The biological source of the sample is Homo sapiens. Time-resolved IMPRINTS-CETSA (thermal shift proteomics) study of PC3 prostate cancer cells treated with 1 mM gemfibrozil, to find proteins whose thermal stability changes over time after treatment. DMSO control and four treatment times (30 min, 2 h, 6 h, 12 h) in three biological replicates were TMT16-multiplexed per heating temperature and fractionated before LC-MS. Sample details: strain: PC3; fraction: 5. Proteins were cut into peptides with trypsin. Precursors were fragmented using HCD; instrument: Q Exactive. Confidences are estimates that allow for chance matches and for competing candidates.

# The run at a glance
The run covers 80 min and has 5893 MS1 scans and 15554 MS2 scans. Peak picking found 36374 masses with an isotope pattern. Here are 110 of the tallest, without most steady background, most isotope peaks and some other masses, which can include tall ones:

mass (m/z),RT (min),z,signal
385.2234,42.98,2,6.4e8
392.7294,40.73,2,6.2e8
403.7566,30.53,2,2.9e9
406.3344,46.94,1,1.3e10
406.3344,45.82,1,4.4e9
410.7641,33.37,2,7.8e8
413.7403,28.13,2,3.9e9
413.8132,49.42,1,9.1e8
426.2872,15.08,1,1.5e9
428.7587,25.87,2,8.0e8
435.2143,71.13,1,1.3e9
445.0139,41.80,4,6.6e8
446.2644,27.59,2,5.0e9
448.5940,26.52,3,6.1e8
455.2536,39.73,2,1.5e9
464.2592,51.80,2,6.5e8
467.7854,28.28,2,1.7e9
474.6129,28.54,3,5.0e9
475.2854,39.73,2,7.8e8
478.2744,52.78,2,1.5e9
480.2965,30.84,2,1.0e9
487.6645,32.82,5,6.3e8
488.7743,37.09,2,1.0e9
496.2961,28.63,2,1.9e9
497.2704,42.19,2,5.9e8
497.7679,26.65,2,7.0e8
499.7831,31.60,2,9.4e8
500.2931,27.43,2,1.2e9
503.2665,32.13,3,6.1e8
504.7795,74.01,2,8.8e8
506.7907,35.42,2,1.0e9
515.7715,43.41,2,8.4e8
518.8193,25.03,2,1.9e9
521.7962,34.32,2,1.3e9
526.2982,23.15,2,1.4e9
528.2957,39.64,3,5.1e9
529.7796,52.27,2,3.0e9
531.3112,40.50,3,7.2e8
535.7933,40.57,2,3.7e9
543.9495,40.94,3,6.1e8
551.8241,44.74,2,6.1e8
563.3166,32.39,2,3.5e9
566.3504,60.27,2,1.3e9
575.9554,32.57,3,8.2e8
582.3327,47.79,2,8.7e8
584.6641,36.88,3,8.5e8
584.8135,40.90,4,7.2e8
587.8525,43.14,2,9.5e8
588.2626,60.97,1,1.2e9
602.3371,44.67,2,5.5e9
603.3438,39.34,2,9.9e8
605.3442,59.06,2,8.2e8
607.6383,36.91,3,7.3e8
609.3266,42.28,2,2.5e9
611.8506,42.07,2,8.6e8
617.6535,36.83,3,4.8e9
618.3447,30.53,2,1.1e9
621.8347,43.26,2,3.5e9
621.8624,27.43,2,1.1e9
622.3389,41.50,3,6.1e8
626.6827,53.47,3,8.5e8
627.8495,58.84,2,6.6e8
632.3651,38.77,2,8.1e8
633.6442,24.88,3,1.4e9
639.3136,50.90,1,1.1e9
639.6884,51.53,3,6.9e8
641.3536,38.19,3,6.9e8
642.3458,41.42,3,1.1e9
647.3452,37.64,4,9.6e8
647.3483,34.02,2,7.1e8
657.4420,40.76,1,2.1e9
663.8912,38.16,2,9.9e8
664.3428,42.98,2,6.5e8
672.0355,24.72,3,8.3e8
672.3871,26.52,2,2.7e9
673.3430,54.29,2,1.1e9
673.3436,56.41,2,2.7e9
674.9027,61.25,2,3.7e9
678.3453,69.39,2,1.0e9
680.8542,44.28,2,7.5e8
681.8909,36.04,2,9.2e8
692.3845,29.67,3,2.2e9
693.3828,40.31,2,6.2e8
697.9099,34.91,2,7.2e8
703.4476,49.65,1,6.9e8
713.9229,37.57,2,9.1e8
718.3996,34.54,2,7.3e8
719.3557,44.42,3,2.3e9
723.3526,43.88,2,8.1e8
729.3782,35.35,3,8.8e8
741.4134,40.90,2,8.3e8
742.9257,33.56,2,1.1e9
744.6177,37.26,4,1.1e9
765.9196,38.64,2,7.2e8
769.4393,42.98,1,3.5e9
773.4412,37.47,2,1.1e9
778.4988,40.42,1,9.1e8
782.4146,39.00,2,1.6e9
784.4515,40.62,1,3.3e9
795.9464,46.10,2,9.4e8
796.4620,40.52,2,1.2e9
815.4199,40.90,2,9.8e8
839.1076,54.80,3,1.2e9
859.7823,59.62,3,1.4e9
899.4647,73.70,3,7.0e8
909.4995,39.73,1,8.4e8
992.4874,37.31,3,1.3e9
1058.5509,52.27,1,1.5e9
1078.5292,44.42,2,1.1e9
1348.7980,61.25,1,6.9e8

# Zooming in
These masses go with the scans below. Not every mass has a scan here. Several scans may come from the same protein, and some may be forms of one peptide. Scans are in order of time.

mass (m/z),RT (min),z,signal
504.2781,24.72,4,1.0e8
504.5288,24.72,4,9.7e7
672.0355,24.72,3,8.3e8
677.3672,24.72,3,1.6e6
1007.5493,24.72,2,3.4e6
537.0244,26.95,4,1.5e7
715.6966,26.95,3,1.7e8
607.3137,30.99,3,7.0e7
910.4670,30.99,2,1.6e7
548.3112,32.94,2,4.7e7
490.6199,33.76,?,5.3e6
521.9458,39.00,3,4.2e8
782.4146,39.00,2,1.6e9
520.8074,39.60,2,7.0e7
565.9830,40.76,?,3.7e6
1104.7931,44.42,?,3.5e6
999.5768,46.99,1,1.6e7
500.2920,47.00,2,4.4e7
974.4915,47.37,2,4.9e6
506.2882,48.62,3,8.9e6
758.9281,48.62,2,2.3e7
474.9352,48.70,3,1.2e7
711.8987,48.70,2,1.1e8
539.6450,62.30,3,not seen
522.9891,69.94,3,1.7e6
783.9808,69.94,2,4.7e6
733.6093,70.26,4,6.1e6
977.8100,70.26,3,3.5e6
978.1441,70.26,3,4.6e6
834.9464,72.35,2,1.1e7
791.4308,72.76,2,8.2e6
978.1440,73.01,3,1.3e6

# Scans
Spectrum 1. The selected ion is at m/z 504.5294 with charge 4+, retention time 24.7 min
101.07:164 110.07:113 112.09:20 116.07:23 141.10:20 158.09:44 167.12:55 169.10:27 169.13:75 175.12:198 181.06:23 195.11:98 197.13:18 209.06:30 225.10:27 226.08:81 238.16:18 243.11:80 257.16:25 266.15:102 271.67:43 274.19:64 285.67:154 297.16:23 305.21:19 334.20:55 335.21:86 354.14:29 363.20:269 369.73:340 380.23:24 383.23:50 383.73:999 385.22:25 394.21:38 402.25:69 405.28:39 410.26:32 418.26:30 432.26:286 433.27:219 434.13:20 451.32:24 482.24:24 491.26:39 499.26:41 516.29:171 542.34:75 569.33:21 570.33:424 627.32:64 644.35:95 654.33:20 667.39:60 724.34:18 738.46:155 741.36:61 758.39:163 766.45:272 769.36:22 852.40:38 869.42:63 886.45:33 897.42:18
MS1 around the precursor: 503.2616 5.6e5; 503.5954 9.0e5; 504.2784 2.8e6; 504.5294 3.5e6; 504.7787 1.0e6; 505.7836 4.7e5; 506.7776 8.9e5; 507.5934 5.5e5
What each peak is: 101.07 imm(Q) | 110.07 imm(H) | 112.09 imm(R-NH3) | 141.10 internal-PA-CO | 158.09 y1-NH3 | 167.12 internal-PP-CO | 169.10 internal-PA | 169.13 internal-PV-CO | 175.12 y1 | 195.11 internal-PP | 197.13 internal-PV | 243.11 internal-QN | 257.16 y2-NH3 | 266.15 internal-PPA | 274.19 y2 | 285.67 b2++ | 297.16 internal-PAQ | 305.21 tag ion | 334.20 b3++ | 363.20 internal-PPPA | 383.73 b4++ | 385.22 y3-NH3 | 394.21 internal-PPAQ | 402.25 y3 | 405.28 a1 | 432.26 b5++ | 433.27 b1 | 491.26 internal-PPPAQ | 499.26 y4-NH3 | 516.29 y4 | 542.34 a2 | 570.33 b2 | 627.32 y5-NH3 | 644.35 y5 | 667.39 b3 | 738.46 a4 | 741.36 y6-NH3 | 758.39 y6 | 766.45 b4 | 869.42 y7-NH3 | 886.45 y7
Peptide: (+304.21)-QHPVPPPAQNQNQVR picked at isotope +1
Assignment confidence: almost certain, 99%
Next best: nothing close
Source protein: Zyxin (ZYX, Q15942)

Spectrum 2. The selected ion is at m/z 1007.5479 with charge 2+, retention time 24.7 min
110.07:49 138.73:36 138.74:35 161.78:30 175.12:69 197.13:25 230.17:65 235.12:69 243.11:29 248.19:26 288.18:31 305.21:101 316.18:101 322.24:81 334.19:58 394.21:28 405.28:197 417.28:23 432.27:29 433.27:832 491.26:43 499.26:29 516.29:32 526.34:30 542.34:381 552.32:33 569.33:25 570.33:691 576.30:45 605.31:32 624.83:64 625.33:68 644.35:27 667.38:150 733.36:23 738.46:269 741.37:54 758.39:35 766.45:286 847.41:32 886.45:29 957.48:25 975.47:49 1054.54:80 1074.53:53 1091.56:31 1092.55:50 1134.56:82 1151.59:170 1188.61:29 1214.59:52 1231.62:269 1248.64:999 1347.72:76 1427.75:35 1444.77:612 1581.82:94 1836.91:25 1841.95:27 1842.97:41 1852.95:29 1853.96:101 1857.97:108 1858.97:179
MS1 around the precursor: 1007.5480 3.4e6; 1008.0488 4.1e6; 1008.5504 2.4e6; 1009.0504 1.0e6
What each peak is: 110.07 imm(H) | 175.12 y1 | 197.13 internal-PV | 235.12 internal-HP | 243.11 internal-QN | 305.21 tag ion | 334.19 internal-HPV | 394.21 internal-PPAQ | 405.28 a1 | 433.27 b1 | 491.26 internal-PPPAQ | 499.26 y4-NH3 | 516.29 y4 | 542.34 a2 | 552.32 b2-H2O | 570.33 b2 | 576.30 y10++ | 605.31 internal-PPPAQN | 624.83 y11++ | 625.33 y11++ isotope | 644.35 y5 | 667.38 b3 | 738.46 a4 | 741.37 y6-NH3 | 758.39 y6 | 766.45 b4 | 886.45 y7 | 957.48 y8 | 1054.54 y9 | 1134.56 y10-NH3 | 1151.59 y10 | 1231.62 y11-NH3 | 1248.64 y11 | 1347.72 y12 | 1427.75 y13-NH3 | 1444.77 y13 | 1581.82 y14
Peptide: (+304.21)-QHPVPPPAQNQNQVR
Assignment confidence: almost certain, 99%
Next best: nothing close
Source protein: Zyxin (ZYX, Q15942)

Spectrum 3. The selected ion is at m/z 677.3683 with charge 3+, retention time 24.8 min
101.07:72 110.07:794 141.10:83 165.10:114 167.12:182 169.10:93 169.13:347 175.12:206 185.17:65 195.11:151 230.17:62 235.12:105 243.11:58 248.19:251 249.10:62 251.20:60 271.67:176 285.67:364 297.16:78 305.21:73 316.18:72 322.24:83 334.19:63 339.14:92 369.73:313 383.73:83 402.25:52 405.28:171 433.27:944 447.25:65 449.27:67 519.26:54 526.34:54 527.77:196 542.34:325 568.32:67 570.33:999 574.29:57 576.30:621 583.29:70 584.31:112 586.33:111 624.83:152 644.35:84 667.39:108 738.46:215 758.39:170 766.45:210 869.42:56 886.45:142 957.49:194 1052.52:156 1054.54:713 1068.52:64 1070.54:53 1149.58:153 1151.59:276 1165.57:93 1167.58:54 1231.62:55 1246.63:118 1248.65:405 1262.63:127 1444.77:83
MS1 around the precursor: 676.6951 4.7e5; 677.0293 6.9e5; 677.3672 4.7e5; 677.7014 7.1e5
What each peak is: none made
Peptide: unidentified

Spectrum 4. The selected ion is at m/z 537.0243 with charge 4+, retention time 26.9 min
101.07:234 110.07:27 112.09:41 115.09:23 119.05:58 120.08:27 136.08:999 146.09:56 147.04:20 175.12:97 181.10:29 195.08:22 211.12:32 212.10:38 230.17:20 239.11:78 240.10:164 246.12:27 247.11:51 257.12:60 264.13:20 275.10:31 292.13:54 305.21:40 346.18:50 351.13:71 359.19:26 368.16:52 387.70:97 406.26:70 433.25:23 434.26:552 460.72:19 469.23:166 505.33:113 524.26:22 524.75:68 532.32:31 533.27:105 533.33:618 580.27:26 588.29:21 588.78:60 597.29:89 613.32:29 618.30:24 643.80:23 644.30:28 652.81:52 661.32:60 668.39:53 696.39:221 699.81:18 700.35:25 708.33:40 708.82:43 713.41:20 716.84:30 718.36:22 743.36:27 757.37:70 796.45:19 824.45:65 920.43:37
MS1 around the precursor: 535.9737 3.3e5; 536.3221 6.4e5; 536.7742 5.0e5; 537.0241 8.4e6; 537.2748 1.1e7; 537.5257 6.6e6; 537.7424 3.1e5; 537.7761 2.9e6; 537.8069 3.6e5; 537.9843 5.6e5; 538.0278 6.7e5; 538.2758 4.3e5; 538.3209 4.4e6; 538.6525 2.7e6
What each peak is: 101.07 imm(Q) | 112.09 imm(R-NH3) | 136.08 imm(Y) | 175.12 y1 | 257.12 internal-QQ | 264.13 internal-YQ-CO | 292.13 internal-YQ | 305.21 tag ion | 346.18 y3 | 359.19 y7++ | 387.70 y8++ | 406.26 a1 | 434.26 b1 | 460.72 y9-NH3++ | 469.23 y9++ | 505.33 a2 | 524.26 y10-H2O++ | 524.75 y10-NH3++ | 533.27 y10++ | 533.33 b2 | 588.29 y11-H2O++ | 588.78 y11-NH3++ | 597.29 y11++ | 613.32 y6-NH3 | 652.81 y12-NH3++ | 661.32 y12++ | 668.39 a3 | 696.39 b3 | 700.35 y7-NH3 | 716.84 y13-NH3++ | 757.37 y8-NH3 | 796.45 a4 | 824.45 b4 | 920.43 y9-NH3
Peptide: (+304.21)-EVYQQQQYGSGGR(+14.02)GNR
Assignment confidence: highly likely, 85%
Next best: nothing close
Source protein: Isoform 3 of Heterogeneous nuclear ribonucleoprotein A/B (HNRNPAB, Q99729-3) (or a close relative)

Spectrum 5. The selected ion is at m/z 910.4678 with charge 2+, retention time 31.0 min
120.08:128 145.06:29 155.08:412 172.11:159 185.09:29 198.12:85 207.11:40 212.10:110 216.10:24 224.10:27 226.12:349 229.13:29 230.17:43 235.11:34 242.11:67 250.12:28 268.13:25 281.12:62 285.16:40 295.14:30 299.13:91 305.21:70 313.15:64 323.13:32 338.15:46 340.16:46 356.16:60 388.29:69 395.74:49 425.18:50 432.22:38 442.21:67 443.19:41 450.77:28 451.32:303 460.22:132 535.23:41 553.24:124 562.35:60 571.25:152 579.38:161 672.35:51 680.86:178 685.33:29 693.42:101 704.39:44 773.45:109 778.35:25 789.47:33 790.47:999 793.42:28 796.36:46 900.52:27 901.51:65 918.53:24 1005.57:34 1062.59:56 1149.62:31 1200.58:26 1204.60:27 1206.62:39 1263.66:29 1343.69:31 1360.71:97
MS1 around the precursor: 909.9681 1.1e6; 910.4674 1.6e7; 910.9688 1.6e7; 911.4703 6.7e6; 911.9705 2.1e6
What each peak is: 120.08 imm(F) | 145.06 internal-GS | 155.08 internal-PG | 185.09 internal-SP | 198.12 internal-QP-CO | 207.11 a2 | 212.10 internal-PN | 216.10 internal-SQ | 224.10 internal-SPG-H2O | 226.12 internal-QP | 235.11 b2 | 242.11 internal-SPG | 295.14 internal-SQP-H2O | 299.13 internal-PGGS | 305.21 tag ion | 313.15 internal-SQP | 340.16 internal-QPN | 356.16 internal-PGGSG | 432.22 a5 | 442.21 b5-H2O | 443.19 internal-PGGSGS | 451.32 y1 | 460.22 b5 | 562.35 y2-NH3 | 579.38 y2 | 672.35 y11-NH3++ | 680.86 y11++ | 693.42 y3 | 773.45 y4-NH3 | 790.47 y4 | 793.42 y14++ | 901.51 y5-NH3 | 918.53 y5 | 1005.57 y6 | 1062.59 y7 | 1149.62 y8 | 1263.66 y10 | 1343.69 y11-NH3 | 1360.71 y11
Peptide: FSPGAPGGSGSQPNQK(+304.21)
Assignment confidence: almost certain, 99%
Next best: nothing close
Source protein: Zyxin (ZYX, Q15942)

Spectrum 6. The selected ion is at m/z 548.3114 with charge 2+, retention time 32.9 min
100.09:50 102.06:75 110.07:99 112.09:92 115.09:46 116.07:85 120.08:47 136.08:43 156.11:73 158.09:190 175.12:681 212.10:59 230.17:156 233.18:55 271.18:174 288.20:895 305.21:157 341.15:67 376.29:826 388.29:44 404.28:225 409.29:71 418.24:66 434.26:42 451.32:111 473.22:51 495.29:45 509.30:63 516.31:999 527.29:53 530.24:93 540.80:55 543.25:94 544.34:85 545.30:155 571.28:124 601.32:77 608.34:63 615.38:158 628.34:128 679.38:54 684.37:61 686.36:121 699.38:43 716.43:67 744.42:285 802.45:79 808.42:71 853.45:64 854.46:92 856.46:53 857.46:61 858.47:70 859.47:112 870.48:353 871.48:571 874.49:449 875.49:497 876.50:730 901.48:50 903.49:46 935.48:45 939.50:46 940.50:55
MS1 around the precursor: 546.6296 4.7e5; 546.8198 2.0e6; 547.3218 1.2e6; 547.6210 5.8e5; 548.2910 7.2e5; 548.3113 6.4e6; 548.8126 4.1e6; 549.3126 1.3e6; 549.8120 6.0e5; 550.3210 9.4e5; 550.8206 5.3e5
What each peak is: 102.06 imm(E) | 112.09 imm(R-NH3) | 158.09 y1-NH3 | 175.12 y1 | 271.18 y2-NH3 | 288.20 y2 | 305.21 tag ion | 376.29 a1 | 404.28 b1 | 516.31 precursor-CH4SO++ | 527.29 y5-H2O | 544.34 b3-CH4SO | 545.30 y5 | 608.34 b3 | 615.38 b4-CH4SO | 628.34 y6-CH4SO | 679.38 b4 | 744.42 b5-CH4SO | 808.42 b5 | 903.49 b6-H2O
Peptide: (+304.21)-VM(+15.99)GAELR
Assignment confidence: about even, 60%
Next best: (+304.21)-VM(+15.99)GAEIR (about even, 40%)
These differ only by I and L, which have the same mass.
Source protein: Myosin light chain 6B (MYL6B, P14649) (or a close relative)

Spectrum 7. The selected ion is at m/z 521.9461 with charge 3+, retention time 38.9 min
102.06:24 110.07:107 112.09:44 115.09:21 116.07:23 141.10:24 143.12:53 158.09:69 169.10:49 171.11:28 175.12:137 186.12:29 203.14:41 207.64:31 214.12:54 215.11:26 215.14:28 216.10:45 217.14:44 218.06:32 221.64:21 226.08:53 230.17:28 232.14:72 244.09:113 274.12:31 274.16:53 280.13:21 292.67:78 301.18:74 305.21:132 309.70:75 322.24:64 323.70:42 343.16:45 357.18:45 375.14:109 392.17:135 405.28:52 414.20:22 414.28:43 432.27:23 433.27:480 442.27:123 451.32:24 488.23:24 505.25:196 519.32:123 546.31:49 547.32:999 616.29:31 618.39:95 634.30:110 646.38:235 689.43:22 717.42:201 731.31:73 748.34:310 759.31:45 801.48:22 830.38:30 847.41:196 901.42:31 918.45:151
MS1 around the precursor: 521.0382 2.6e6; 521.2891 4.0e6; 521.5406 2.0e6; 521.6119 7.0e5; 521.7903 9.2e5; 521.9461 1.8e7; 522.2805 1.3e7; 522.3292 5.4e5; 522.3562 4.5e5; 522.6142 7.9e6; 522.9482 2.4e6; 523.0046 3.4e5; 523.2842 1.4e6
What each peak is: 102.06 imm(E) | 112.09 imm(R-NH3) | 143.12 internal-VA-CO | 158.09 y1-NH3 | 171.11 internal-VA | 175.12 y1 | 186.12 internal-NV-CO | 214.12 internal-NV | 215.11 y2-NH3 | 216.10 internal-NE-CO | 218.06 internal-C(+57.02)G | 226.08 internal-NE-H2O | 232.14 y2 | 244.09 internal-NE | 274.12 internal-LC(+57.02) | 305.21 tag ion | 343.16 internal-VNE | 357.18 internal-NEL | 375.14 y3-NH3 | 392.17 y3 | 405.28 a1 | 414.20 internal-AVNE | 433.27 b1 | 488.23 y4-NH3 | 505.25 y4 | 519.32 a2 | 547.32 b2 | 616.29 y5-H2O | 618.39 a3 | 634.30 y5 | 646.38 b3 | 689.43 a4 | 717.42 b4 | 731.31 y6-NH3 | 748.34 y6 | 830.38 y7-NH3 | 847.41 y7 | 901.42 y8-NH3 | 918.45 y8
Peptide: (+304.21)-QNVAVNELC(+57.02)GR
Assignment confidence: almost certain, 99%
Next best: nothing close
Source protein: Zyxin (ZYX, Q15942)

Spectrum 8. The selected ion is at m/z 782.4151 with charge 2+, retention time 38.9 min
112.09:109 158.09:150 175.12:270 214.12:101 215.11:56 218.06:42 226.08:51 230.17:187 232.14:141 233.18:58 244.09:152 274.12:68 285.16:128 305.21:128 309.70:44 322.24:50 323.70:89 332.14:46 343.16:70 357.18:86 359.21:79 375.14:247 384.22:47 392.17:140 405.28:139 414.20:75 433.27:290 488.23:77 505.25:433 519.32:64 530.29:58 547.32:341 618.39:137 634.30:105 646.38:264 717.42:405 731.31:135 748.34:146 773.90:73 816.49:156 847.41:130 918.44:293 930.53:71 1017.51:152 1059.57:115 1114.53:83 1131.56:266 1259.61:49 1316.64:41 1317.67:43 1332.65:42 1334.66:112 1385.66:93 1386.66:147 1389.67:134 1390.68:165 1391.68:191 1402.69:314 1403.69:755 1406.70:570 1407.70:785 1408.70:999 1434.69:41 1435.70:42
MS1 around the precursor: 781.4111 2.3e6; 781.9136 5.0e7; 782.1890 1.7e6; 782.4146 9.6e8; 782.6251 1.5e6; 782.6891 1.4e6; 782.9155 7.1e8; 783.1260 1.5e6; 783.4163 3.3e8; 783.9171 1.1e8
The same neutral mass as scan 7, at another charge and at about the same time. Recurring here: scan 7's y1, y2, y3, y4, y5, y6, y7 and y8.
What each peak is: 112.09 imm(R-NH3) | 158.09 y1-NH3 | 175.12 y1 | 214.12 internal-NV | 215.11 y2-NH3 | 218.06 internal-C(+57.02)G | 226.08 internal-NE-H2O | 232.14 y2 | 244.09 internal-NE | 274.12 internal-LC(+57.02) | 285.16 internal-NVA | 305.21 tag ion | 343.16 internal-VNE | 357.18 internal-NEL | 375.14 y3-NH3 | 384.22 internal-NVAV | 392.17 y3 | 405.28 a1 | 414.20 internal-AVNE | 433.27 b1 | 488.23 y4-NH3 | 505.25 y4 | 519.32 a2 | 530.29 b2-NH3 | 547.32 b2 | 618.39 a3 | 634.30 y5 | 646.38 b3 | 717.42 b4 | 731.31 y6-NH3 | 748.34 y6 | 773.90 precursor-NH3++ | 816.49 b5 | 847.41 y7 | 918.44 y8 | 930.53 b6 | 1017.51 y9 | 1059.57 b7 | 1114.53 y10-NH3 | 1131.56 y10
Peptide: (+304.21)-QNVAVNELC(+57.02)GR
Assignment confidence: almost certain, 99%
Next best: nothing close
Source protein: Zyxin (ZYX, Q15942)

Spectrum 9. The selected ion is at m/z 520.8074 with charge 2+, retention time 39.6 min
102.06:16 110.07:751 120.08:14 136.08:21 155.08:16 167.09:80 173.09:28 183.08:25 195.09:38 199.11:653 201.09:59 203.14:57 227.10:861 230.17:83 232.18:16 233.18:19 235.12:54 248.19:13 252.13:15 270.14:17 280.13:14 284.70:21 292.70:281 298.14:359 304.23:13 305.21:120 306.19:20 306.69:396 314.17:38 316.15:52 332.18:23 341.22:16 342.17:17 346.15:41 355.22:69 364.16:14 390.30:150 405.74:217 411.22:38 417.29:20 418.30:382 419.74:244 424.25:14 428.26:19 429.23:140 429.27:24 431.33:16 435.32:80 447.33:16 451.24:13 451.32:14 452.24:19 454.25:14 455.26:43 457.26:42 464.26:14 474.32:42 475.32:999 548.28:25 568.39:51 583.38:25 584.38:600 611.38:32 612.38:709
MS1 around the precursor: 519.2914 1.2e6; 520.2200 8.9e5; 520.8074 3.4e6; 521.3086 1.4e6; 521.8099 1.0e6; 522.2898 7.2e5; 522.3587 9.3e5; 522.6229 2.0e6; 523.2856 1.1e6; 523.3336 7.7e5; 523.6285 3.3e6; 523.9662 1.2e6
What each peak is: 102.06 imm(E) | 110.07 imm(H) | 167.09 internal-GH-CO | 173.09 internal-EA-CO | 183.08 internal-EA-H2O | 195.09 internal-GH | 199.11 internal-PE-CO | 201.09 internal-EA | 203.14 y2 | 227.10 internal-PE | 235.12 internal-HP | 280.13 internal-PEA-H2O | 298.14 internal-PEA | 305.21 tag ion | 314.17 y3-H2O | 332.18 y3 | 346.15 internal-HPE-H2O | 355.22 b4++ | 364.16 internal-HPE | 390.30 a1 | 411.22 y4-H2O | 418.30 b1 | 419.74 b5++ | 429.23 y4 | 447.33 a2 | 455.26 b6++ | 475.32 b2 | 548.28 y5-H2O | 584.38 a3 | 612.38 b3
Peptide: (+304.21)-LGHPEAL
Assignment confidence: almost certain, 98%
Next best: nothing close
Source protein: Zyxin (ZYX, Q15942)

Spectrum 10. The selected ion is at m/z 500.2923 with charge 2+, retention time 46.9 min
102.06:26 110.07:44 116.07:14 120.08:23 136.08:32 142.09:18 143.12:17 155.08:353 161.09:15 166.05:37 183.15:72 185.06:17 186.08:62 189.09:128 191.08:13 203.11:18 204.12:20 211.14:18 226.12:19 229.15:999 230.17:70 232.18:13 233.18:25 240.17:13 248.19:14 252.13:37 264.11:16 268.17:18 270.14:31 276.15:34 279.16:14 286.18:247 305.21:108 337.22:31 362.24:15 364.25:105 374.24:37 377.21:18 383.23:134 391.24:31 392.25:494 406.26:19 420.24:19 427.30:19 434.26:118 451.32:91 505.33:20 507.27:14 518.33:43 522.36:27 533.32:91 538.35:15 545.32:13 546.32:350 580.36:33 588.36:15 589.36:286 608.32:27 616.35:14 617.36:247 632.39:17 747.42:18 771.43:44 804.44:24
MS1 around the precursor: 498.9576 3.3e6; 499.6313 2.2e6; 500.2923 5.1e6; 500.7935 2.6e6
What each peak is: 155.08 internal-PG | 211.14 y2-H2O | 226.12 internal-PGA | 229.15 y2 | 252.13 internal-PGP | 268.17 y3-H2O | 286.18 y3 | 305.21 tag ion | 364.25 a1 | 383.23 y4 | 392.25 b1 | 518.33 a3 | 546.32 b3 | 589.36 a4 | 617.36 b4 | 771.43 b6
Peptide: (+304.21)-SPGAPGPL
Assignment confidence: highly likely, 95%
Next best: nothing close
Source protein: Zyxin (ZYX, Q15942)

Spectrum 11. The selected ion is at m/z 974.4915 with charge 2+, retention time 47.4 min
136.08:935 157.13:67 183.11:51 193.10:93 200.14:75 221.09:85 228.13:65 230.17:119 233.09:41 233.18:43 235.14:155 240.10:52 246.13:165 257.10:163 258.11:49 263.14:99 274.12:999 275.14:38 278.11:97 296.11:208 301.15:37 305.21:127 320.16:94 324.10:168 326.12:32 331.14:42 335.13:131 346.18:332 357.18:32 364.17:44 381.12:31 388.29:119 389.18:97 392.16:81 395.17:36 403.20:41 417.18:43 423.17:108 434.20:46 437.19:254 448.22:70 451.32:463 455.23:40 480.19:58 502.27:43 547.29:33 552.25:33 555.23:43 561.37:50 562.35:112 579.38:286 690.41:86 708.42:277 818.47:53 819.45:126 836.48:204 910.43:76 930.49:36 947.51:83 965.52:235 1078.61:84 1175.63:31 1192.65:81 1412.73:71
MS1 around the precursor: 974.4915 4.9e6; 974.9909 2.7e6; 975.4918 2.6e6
What each peak is: 136.08 imm(Y) | 193.10 internal-GY-CO | 200.14 internal-NI-CO | 221.09 internal-GY | 228.13 internal-NI | 235.14 internal-YV-CO | 240.10 internal-EQ-H2O | 246.13 a2 | 258.11 internal-EQ | 263.14 internal-YV | 274.12 b2 | 278.11 internal-YN | 296.11 internal-C(+57.02)Y-CO | 305.21 tag ion | 320.16 internal-YVG | 324.10 internal-C(+57.02)Y | 335.13 internal-GYN | 357.18 internal-NIE | 423.17 internal-C(+57.02)YV | 434.20 internal-VGYN | 437.19 b3 | 448.22 internal-GYNI | 451.32 y1 | 480.19 internal-C(+57.02)YVG | 561.37 y2-H2O | 562.35 y2-NH3 | 579.38 y2 | 690.41 y3-H2O | 708.42 y3 | 818.47 y4-H2O | 819.45 y4-NH3 | 836.48 y4 | 947.51 y5-H2O | 965.52 y5 | 1078.61 y6 | 1175.63 y7-NH3 | 1192.65 y7 | 1412.73 y9
Peptide: LC(+57.02)YVGYNIEQEQK(+304.21)
Assignment confidence: almost certain, 99%
Next best: nothing close
Source protein: Actin-related protein 2 (ACTR2, P61160)

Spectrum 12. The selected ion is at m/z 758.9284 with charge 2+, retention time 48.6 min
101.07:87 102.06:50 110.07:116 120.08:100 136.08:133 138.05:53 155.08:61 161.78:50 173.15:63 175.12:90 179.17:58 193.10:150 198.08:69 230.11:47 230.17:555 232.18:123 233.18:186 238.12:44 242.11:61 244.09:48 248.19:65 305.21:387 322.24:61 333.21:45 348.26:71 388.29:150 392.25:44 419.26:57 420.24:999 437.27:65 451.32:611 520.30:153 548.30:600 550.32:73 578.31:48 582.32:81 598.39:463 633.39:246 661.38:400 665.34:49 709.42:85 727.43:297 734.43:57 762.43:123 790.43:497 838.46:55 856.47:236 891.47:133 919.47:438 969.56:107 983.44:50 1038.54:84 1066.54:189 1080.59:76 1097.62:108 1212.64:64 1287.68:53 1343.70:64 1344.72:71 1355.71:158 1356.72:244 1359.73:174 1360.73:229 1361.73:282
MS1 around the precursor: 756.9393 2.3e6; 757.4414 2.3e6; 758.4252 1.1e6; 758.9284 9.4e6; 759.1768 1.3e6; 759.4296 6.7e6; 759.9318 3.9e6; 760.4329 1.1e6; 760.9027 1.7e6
What each peak is: 101.07 imm(Q) | 102.06 imm(E) | 120.08 imm(F) | 305.21 tag ion | 392.25 a1 | 420.24 b1 | 451.32 y1 | 520.30 a2 | 548.30 b2 | 598.39 y2 | 633.39 a3 | 661.38 b3 | 709.42 y3-H2O | 727.43 y3 | 762.43 a4 | 790.43 b4 | 838.46 y4-H2O | 856.47 y4 | 891.47 a5 | 919.47 b5 | 969.56 y5 | 1038.54 a6 | 1066.54 b6 | 1080.59 y6-NH3 | 1097.62 y6
Peptide: (+304.21)-DQLEEFK(+304.21)
Assignment confidence: more likely than not, 75%
Next best: (+304.21)-DQIEEFK(+304.21) (less likely, 20%)
These differ only by I and L, which have the same mass.
Source protein: Myosin light chain 6B (MYL6B, P14649) (or a close relative)

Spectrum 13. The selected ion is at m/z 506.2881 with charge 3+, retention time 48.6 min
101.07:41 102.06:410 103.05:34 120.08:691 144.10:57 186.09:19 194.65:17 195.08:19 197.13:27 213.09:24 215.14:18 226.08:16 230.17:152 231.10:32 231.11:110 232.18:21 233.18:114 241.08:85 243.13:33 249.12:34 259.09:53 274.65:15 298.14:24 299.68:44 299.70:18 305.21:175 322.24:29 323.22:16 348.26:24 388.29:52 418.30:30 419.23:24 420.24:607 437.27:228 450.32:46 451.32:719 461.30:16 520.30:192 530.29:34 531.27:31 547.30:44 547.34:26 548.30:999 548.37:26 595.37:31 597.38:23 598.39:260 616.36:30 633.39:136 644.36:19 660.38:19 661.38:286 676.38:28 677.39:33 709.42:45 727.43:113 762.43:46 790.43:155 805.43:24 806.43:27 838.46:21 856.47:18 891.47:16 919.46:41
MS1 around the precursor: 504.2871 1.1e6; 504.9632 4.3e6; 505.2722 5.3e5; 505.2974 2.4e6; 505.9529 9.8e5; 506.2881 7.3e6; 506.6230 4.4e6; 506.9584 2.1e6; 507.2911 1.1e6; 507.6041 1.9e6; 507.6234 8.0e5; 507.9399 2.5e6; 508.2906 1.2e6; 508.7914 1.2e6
What each peak is: 101.07 imm(Q) | 102.06 imm(E) | 120.08 imm(F) | 215.14 internal-LE-CO | 231.10 internal-EE-CO | 241.08 internal-EE-H2O | 243.13 internal-LE | 259.09 internal-EE | 299.70 y2++ | 305.21 tag ion | 420.24 b1 | 451.32 y1 | 520.30 a2 | 530.29 b2-H2O | 531.27 b2-NH3 | 548.30 b2 | 598.39 y2 | 633.39 a3 | 644.36 b3-NH3 | 661.38 b3 | 709.42 y3-H2O | 727.43 y3 | 762.43 a4 | 790.43 b4 | 838.46 y4-H2O | 856.47 y4 | 891.47 a5 | 919.46 b5
Peptide: (+304.21)-DQLEEFK(+304.21)
Assignment confidence: more likely than not, 75%
Next best: (+304.21)-DQIEEFK(+304.21) (less likely, 20%)
These differ only by I and L, which have the same mass.
Source protein: Myosin light chain 6B (MYL6B, P14649) (or a close relative)

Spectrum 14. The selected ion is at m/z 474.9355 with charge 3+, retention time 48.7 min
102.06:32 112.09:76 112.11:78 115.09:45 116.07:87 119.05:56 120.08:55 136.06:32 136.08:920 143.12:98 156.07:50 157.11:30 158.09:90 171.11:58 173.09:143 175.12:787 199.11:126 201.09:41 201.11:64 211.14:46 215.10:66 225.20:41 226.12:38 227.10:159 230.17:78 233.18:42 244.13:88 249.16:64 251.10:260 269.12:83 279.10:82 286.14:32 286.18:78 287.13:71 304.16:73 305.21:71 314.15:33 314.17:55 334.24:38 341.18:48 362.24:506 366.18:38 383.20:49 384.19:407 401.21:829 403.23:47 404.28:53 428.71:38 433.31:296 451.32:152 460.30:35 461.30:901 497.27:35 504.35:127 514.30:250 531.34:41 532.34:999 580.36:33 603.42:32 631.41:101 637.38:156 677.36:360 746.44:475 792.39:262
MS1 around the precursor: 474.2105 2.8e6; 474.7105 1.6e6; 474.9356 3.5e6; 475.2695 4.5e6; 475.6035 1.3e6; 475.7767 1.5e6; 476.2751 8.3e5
What each peak is: 102.06 imm(E) | 112.09 imm(R-NH3) | 136.08 imm(Y) | 143.12 internal-VA-CO | 157.11 y1-H2O | 158.09 y1-NH3 | 171.11 internal-VA | 175.12 y1 | 199.11 internal-PE-CO | 201.11 y3++ | 211.14 internal-LP | 215.10 internal-VD | 227.10 internal-PE | 251.10 internal-DY-CO | 279.10 internal-DY | 286.14 internal-AVD | 287.13 y2-NH3 | 304.16 y2 | 305.21 tag ion | 334.24 a1 | 362.24 b1 | 383.20 y3-H2O | 384.19 y3-NH3 | 401.21 y3 | 433.31 a2 | 461.30 b2 | 497.27 y4-NH3 | 504.35 a3 | 514.30 y4 | 532.34 b3 | 603.42 a4 | 631.41 b4 | 677.36 y5 | 746.44 b5 | 792.39 y6
Peptide: (+304.21)-GVAVDYLPER
Assignment confidence: almost certain, 99%
Next best: nothing close
Source protein: Prolyl 4-hydroxylase subunit alpha-1 (P4HA1, P13674)

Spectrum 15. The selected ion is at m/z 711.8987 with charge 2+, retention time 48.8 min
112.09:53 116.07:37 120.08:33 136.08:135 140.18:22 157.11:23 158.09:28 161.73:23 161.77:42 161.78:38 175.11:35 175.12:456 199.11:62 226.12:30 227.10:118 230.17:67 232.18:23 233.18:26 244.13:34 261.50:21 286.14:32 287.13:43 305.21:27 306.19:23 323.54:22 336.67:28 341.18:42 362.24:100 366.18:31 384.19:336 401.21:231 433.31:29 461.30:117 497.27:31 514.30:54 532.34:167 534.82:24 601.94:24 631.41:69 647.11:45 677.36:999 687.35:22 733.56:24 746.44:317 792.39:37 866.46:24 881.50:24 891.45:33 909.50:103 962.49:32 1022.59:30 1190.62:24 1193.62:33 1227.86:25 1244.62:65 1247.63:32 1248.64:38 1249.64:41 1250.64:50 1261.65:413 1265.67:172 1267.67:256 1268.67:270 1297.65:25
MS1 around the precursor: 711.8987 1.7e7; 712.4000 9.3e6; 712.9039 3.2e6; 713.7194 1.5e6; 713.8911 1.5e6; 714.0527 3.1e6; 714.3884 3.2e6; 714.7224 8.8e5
Same neutral mass as scan 14, at another charge and at about the same time. Recurring here: scan 14's b3, b4, b5, y1, y3, y4, y5 and y6.
What each peak is: 112.09 imm(R-NH3) | 136.08 imm(Y) | 157.11 y1-H2O | 158.09 y1-NH3 | 175.12 y1 | 199.11 internal-PE-CO | 227.10 internal-PE | 286.14 internal-AVD | 287.13 y2-NH3 | 305.21 tag ion | 362.24 b1 | 384.19 y3-NH3 | 401.21 y3 | 433.31 a2 | 461.30 b2 | 497.27 y4-NH3 | 514.30 y4 | 532.34 b3 | 631.41 b4 | 677.36 y5 | 746.44 b5 | 792.39 y6 | 881.50 a6 | 891.45 y7 | 909.50 b6 | 962.49 y8 | 1022.59 b7
Peptide: (+304.21)-GVAVDYLPER
Assignment confidence: almost certain, 99%
Next best: nothing close
Source protein: Prolyl 4-hydroxylase subunit alpha-1 (P4HA1, P13674)

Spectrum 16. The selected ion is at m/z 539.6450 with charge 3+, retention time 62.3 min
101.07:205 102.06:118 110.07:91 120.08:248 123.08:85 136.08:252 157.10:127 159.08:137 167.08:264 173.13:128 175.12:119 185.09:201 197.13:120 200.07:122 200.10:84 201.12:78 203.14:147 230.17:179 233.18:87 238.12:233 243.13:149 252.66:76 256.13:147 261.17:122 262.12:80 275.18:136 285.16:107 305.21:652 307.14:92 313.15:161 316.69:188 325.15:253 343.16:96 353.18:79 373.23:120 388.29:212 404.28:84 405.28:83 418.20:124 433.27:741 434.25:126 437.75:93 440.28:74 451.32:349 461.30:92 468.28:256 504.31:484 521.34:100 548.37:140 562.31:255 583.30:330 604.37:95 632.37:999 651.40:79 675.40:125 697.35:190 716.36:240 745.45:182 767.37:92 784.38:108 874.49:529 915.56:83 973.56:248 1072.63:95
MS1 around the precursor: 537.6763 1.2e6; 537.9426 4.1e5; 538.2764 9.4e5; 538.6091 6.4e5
What each peak is: 101.07 imm(Q) | 102.06 imm(E) | 203.14 y2 | 238.12 internal-PSA-H2O | 256.13 internal-PSA | 305.21 tag ion | 343.16 internal-PSAS | 405.28 a1 | 433.27 b1 | 504.31 b2 | 604.37 a3 | 632.37 b3 | 745.45 b4 | 874.49 b5 | 973.56 b6 | 1072.63 b7
Peptide: (+304.21)-QAQIEVVPSASAL
Assignment confidence: almost certain, 99%
Next best: nothing close
Source protein: Large ribosomal subunit protein uL11 (RPL12, P30050)

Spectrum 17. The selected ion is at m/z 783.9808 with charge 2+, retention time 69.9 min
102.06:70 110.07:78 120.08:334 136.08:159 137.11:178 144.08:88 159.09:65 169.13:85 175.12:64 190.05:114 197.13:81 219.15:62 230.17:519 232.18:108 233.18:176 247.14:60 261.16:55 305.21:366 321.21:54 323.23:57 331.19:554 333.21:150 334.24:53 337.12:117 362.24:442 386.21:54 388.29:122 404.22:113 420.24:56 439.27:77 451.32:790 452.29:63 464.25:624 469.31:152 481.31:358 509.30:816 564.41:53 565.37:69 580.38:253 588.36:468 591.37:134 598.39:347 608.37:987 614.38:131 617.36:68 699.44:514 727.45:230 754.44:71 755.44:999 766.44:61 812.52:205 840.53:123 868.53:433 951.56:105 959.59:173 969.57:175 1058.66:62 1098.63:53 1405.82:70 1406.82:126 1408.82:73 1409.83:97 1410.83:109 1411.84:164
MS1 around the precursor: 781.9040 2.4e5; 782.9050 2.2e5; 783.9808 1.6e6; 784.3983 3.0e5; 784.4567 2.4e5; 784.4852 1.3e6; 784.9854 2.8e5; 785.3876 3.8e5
What each peak is: 120.08 imm(F) | 219.15 internal-FV-CO | 247.14 internal-FV | 261.16 internal-FI | 305.21 tag ion | 334.24 a1 | 362.24 b1 | 451.32 y1 | 481.31 a2 | 509.30 b2 | 580.38 a3 | 598.39 y2 | 608.37 b3 | 699.44 y3 | 727.45 a4 | 755.44 b4 | 812.52 y4 | 840.53 a5 | 868.53 b5 | 951.56 b6-H2O | 959.59 y5 | 969.57 b6 | 1058.66 y6 | 1098.63 b7-H2O
Peptide: (+304.21)-GFVFITFK(+304.21)
Assignment confidence: almost certain, 99%
Next best: nothing close
Source protein: Isoform 3 of Heterogeneous nuclear ribonucleoprotein A/B (HNRNPAB, Q99729-3) (or a close relative)

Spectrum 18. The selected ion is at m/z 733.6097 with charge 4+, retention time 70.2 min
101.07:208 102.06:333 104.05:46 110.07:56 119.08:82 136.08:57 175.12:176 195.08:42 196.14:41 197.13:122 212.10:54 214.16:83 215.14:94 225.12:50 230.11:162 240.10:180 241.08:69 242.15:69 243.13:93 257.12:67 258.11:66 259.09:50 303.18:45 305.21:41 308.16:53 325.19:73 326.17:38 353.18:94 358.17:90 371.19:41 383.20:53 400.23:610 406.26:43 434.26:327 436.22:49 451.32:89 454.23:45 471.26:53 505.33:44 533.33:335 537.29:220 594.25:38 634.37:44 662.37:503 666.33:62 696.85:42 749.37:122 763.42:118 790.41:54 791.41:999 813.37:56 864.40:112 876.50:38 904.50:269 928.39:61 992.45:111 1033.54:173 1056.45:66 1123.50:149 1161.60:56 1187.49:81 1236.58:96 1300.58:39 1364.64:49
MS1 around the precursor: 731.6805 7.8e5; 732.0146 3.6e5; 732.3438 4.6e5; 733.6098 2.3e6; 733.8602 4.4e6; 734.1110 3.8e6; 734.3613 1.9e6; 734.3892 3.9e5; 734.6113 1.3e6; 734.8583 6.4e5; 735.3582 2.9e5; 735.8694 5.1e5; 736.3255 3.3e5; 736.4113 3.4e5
What each peak is: 101.07 imm(Q) | 102.06 imm(E) | 104.05 imm(M) | 110.07 imm(H) | 175.12 y1 | 197.13 internal-LT-H2O | 212.10 internal-TQ-H2O | 214.16 internal-QL-CO | 215.14 internal-LT | 225.12 internal-EL-H2O | 230.11 internal-TQ | 240.10 internal-EQ-H2O | 241.08 internal-EE-H2O | 242.15 internal-QL | 243.13 internal-EL | 257.12 internal-QQ | 258.11 internal-EQ | 259.09 internal-EE | 303.18 y2 | 305.21 tag ion | 353.18 internal-LEQ-H2O | 358.17 internal-TQQ | 371.19 internal-LEQ | 383.20 y3-NH3 | 400.23 y3 | 406.26 a1 | 434.26 b1 | 471.26 internal-QLTQ | 505.33 a2 | 533.33 b2 | 537.29 y4 | 594.25 y9++ | 634.37 a3 | 662.37 b3 | 666.33 y5 | 749.37 y6-CH4SO | 763.42 a4 | 791.41 b4 | 813.37 y6 | 864.40 y7-CH4SO | 876.50 a5 | 904.50 b5 | 928.39 y7 | 992.45 y8-CH4SO | 1033.54 b6 | 1056.45 y8 | 1123.50 y9-CH4SO | 1161.60 b7 | 1187.49 y9 | 1236.58 y10-CH4SO | 1300.58 y10 | 1364.64 y11-CH4SO
Peptide: (+304.21)-EVEELEQLTQQLMQDM(+15.99)EHPQR
Assignment confidence: almost certain, 99%
Next best: nothing close
Source protein: Zyxin (ZYX, Q15942)

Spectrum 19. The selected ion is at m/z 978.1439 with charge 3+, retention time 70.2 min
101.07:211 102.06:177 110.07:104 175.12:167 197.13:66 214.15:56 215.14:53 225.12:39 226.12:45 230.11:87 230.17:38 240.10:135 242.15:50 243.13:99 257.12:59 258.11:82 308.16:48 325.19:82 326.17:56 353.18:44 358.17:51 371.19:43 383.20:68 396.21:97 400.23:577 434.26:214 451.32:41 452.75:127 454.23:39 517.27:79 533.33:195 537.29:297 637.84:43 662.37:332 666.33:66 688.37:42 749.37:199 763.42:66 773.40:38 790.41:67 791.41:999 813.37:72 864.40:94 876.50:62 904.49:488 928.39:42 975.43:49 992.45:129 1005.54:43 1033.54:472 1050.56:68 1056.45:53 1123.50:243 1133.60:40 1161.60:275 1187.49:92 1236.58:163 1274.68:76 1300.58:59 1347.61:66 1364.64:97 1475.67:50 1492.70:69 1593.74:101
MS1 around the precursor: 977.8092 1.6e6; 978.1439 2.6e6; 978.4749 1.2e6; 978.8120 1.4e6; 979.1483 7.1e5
What each peak is: 101.07 imm(Q) | 102.06 imm(E) | 110.07 imm(H) | 175.12 y1 | 197.13 internal-LT-H2O | 214.15 internal-QL-CO | 215.14 internal-LT | 225.12 internal-EL-H2O | 226.12 internal-PQ | 230.11 internal-TQ | 240.10 internal-EQ-H2O | 242.15 internal-QL | 243.13 internal-EL | 257.12 internal-QQ | 258.11 internal-EQ | 353.18 internal-LEQ-H2O | 358.17 internal-TQQ | 371.19 internal-LEQ | 383.20 y3-NH3 | 400.23 y3 | 434.26 b1 | 533.33 b2 | 537.29 y4 | 662.37 b3 | 666.33 y5 | 749.37 y6-CH4SO | 763.42 a4 | 773.40 b4-H2O | 791.41 b4 | 813.37 y6 | 864.40 y7-CH4SO | 876.50 a5 | 904.49 b5 | 928.39 y7 | 992.45 y8-CH4SO | 1005.54 a6 | 1033.54 b6 | 1056.45 y8 | 1123.50 y9-CH4SO | 1133.60 a7 | 1161.60 b7 | 1187.49 y9 | 1236.58 y10-CH4SO | 1274.68 b8 | 1300.58 y10 | 1364.64 y11-CH4SO | 1492.70 y12-CH4SO | 1593.74 y13-CH4SO
Peptide: (+304.21)-EVEELEQLTQQLMQDM(+15.99)EHPQR picked at isotope +1
Assignment confidence: almost certain, 99%
Next best: nothing close
Source protein: Zyxin (ZYX, Q15942)

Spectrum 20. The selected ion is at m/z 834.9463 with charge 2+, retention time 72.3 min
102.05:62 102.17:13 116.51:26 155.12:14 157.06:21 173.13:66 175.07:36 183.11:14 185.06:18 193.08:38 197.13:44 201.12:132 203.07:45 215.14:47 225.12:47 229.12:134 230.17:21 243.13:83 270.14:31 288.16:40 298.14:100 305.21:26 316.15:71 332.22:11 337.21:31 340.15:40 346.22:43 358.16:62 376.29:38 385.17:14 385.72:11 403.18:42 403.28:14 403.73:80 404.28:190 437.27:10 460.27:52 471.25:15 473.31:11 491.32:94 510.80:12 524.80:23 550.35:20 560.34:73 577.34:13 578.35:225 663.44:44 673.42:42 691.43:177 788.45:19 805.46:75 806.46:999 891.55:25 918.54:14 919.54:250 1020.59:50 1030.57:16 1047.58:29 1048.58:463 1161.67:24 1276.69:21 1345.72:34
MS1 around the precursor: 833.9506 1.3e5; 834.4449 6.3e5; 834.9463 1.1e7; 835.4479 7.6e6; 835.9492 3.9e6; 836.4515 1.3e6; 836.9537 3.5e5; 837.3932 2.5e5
What each peak is: 102.05 imm(E) | 173.13 internal-SI-CO | 175.07 y2-H2O | 183.11 internal-SI-H2O | 185.06 internal-DS-H2O | 193.08 y2 | 201.12 internal-SI | 203.07 internal-DS | 215.14 internal-LE-CO | 225.12 internal-LE-H2O | 229.12 internal-ID | 243.13 internal-LE | 288.16 y3-H2O | 298.14 internal-SID-H2O | 305.21 tag ion | 316.15 internal-SID | 340.15 internal-DLE-H2O | 358.16 internal-DLE | 376.29 a1 | 403.18 internal-SSID | 404.28 b1 | 471.25 internal-IDLE | 473.31 b2-H2O | 491.32 b2 | 550.35 a3 | 560.34 b3-H2O | 578.35 b3 | 663.44 a4 | 673.42 b4-H2O | 691.43 b4 | 788.45 b5-H2O | 806.46 b5 | 891.55 a6 | 919.54 b6 | 1020.59 a7 | 1030.57 b7-H2O | 1048.58 b7 | 1161.67 b8 | 1276.69 b9 | 1345.72 b10-H2O
Peptide: (+304.21)-VSSIDLEIDSLSS
Assignment confidence: almost certain, 99%
Next best: nothing close
Source protein: Zyxin (ZYX, Q15942)

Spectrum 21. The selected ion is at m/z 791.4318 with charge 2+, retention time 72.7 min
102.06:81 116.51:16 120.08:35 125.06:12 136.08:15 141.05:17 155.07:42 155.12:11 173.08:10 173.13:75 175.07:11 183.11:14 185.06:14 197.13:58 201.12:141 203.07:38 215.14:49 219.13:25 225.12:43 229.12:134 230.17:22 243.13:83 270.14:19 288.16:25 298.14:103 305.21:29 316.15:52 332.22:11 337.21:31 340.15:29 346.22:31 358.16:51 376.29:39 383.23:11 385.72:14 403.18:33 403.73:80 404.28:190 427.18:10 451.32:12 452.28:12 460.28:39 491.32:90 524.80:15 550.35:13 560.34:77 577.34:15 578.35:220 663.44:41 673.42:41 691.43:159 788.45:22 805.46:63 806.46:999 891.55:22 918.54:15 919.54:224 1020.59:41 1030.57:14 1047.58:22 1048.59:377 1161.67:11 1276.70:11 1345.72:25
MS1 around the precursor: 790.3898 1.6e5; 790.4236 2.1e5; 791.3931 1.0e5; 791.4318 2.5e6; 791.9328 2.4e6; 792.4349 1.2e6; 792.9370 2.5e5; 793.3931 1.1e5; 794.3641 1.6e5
Compared with scan 20, this peptide measures about 87.03 Da lighter. Shared peaks include scan 20's b2, b3, b4, b5, b6, b7, b8 and b9.
What each peak is: 102.06 imm(E) | 175.07 internal-SS | 185.06 internal-DS-H2O | 201.12 y2-H2O | 203.07 internal-DS | 215.14 internal-LE-CO | 219.13 y2 | 225.12 internal-LE-H2O | 229.12 internal-ID | 243.13 internal-LE | 288.16 y3-H2O | 298.14 internal-SID-H2O | 305.21 tag ion | 316.15 internal-SID | 340.15 internal-DLE-H2O | 358.16 internal-DLE | 376.29 a1 | 403.18 y4-H2O | 404.28 b1 | 491.32 b2 | 550.35 a3 | 560.34 b3-H2O | 578.35 b3 | 663.44 a4 | 673.42 b4-H2O | 691.43 b4 | 788.45 b5-H2O | 806.46 b5 | 891.55 a6 | 919.54 b6 | 1020.59 a7 | 1030.57 b7-H2O | 1048.59 b7 | 1161.67 b8 | 1276.70 b9 | 1345.72 b10-H2O
Peptide: (+304.21)-VSSIDLEIDSLS
Assignment confidence: almost certain, 99%
Next best: nothing close
Source protein: Zyxin (ZYX, Q15942)

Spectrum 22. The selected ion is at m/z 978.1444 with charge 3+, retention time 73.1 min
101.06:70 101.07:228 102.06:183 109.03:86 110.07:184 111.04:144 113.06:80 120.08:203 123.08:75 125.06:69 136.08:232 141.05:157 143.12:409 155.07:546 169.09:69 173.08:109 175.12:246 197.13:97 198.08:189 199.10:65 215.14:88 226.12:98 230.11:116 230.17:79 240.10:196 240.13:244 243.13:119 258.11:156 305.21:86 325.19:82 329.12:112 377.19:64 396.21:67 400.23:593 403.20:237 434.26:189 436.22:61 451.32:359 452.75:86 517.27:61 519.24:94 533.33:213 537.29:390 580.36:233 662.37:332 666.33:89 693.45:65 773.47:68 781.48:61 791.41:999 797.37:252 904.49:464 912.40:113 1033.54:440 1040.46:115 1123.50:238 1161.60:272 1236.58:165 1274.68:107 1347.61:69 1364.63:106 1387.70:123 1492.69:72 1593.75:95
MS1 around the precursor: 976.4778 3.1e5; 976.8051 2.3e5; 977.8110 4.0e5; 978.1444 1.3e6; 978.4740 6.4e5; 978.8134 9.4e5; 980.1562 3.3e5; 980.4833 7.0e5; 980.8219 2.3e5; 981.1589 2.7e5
What each peak is: 101.07 imm(Q) | 102.06 imm(E) | 110.07 imm(H) | 175.12 y1 | 197.13 internal-LT-H2O | 215.14 internal-LT | 226.12 internal-PQ | 230.11 internal-TQ | 240.10 internal-EQ-H2O | 243.13 internal-EL | 258.11 internal-EQ | 305.21 tag ion | 400.23 y3 | 434.26 b1 | 533.33 b2 | 537.29 y4 | 662.37 b3 | 666.33 y5 | 791.41 b4 | 797.37 y6 | 904.49 b5 | 912.40 y7 | 1033.54 b6 | 1040.46 y8 | 1123.50 y9-CH4SO | 1161.60 b7 | 1236.58 y10-CH4SO | 1274.68 b8 | 1364.63 y11-CH4SO | 1593.75 y13-CH4SO
Peptide: (+304.21)-EVEELEQLTQQLM(+15.99)QDMEHPQR picked at isotope +1
Assignment confidence: almost certain, 99%
Next best: nothing close
Source protein: Zyxin (ZYX, Q15942)

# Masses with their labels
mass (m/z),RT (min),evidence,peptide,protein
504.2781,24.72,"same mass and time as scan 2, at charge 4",(+304.21)-QHPVPPPAQNQNQVR,ZYX
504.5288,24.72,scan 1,(+304.21)-QHPVPPPAQNQNQVR picked at isotope +1,ZYX
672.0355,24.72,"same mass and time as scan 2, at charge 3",(+304.21)-QHPVPPPAQNQNQVR,ZYX
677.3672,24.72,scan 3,not assigned,-
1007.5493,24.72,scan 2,(+304.21)-QHPVPPPAQNQNQVR,ZYX
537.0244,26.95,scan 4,(+304.21)-EVYQQQQYGSGGR(+14.02)GNR,HNRNPAB (or a close relative)
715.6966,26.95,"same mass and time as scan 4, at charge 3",(+304.21)-EVYQQQQYGSGGR(+14.02)GNR,HNRNPAB (or a close relative)
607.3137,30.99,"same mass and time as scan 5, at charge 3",FSPGAPGGSGSQPNQK(+304.21),ZYX
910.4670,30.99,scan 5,FSPGAPGGSGSQPNQK(+304.21),ZYX
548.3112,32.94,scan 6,(+304.21)-VM(+15.99)GAELR (I or L uncertain),MYL6B (or a close relative)
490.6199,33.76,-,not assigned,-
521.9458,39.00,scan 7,(+304.21)-QNVAVNELC(+57.02)GR,ZYX
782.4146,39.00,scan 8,(+304.21)-QNVAVNELC(+57.02)GR,ZYX
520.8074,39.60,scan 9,(+304.21)-LGHPEAL,ZYX
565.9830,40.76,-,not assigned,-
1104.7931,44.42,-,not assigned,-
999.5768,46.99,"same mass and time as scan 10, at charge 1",(+304.21)-SPGAPGPL,ZYX
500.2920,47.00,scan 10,(+304.21)-SPGAPGPL,ZYX
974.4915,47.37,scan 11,LC(+57.02)YVGYNIEQEQK(+304.21),ACTR2
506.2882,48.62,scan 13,(+304.21)-DQLEEFK(+304.21) (I or L uncertain),MYL6B (or a close relative)
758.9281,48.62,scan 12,(+304.21)-DQLEEFK(+304.21) (I or L uncertain),MYL6B (or a close relative)
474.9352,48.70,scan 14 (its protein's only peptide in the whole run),(+304.21)-GVAVDYLPER,P4HA1 (rests on one peptide)
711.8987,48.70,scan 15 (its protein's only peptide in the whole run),(+304.21)-GVAVDYLPER,P4HA1 (rests on one peptide)
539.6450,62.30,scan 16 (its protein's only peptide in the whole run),(+304.21)-QAQIEVVPSASAL,RPL12 (rests on one peptide)
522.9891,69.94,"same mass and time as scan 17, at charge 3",(+304.21)-GFVFITFK(+304.21),HNRNPAB (or a close relative)
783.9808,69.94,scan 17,(+304.21)-GFVFITFK(+304.21),HNRNPAB (or a close relative)
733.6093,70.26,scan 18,(+304.21)-EVEELEQLTQQLMQDM(+15.99)EHPQR,ZYX
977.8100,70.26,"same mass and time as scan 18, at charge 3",(+304.21)-EVEELEQLTQQLMQDM(+15.99)EHPQR,ZYX
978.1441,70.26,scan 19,(+304.21)-EVEELEQLTQQLMQDM(+15.99)EHPQR picked at isotope +1,ZYX
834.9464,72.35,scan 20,(+304.21)-VSSIDLEIDSLSS,ZYX
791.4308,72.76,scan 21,(+304.21)-VSSIDLEIDSLS,ZYX
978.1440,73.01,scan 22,(+304.21)-EVEELEQLTQQLM(+15.99)QDMEHPQR picked at isotope +1,ZYX

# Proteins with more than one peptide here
- Scans 1, 2, 5, 7, 8, 9, 10, 18, 19, 20, 21 and 22: 8 peptides of Zyxin (ZYX, Q15942). These scans cover residues 141-153, 280-302, 329-351 and 355-386 of its 572 residues.
- Scans 4 and 17: 2 peptides of Isoform 3 of Heterogeneous nuclear ribonucleoprotein A/B (HNRNPAB, Q99729-3). These scans cover residues 196-203 and 233-248 of its 285 residues. Each could also come from a close relative.
- Scans 6, 12 and 13: 2 peptides of Myosin light chain 6B (MYL6B, P14649). These scans cover residues 64-70 and 161-167 of its 208 residues. Each could also come from a close relative.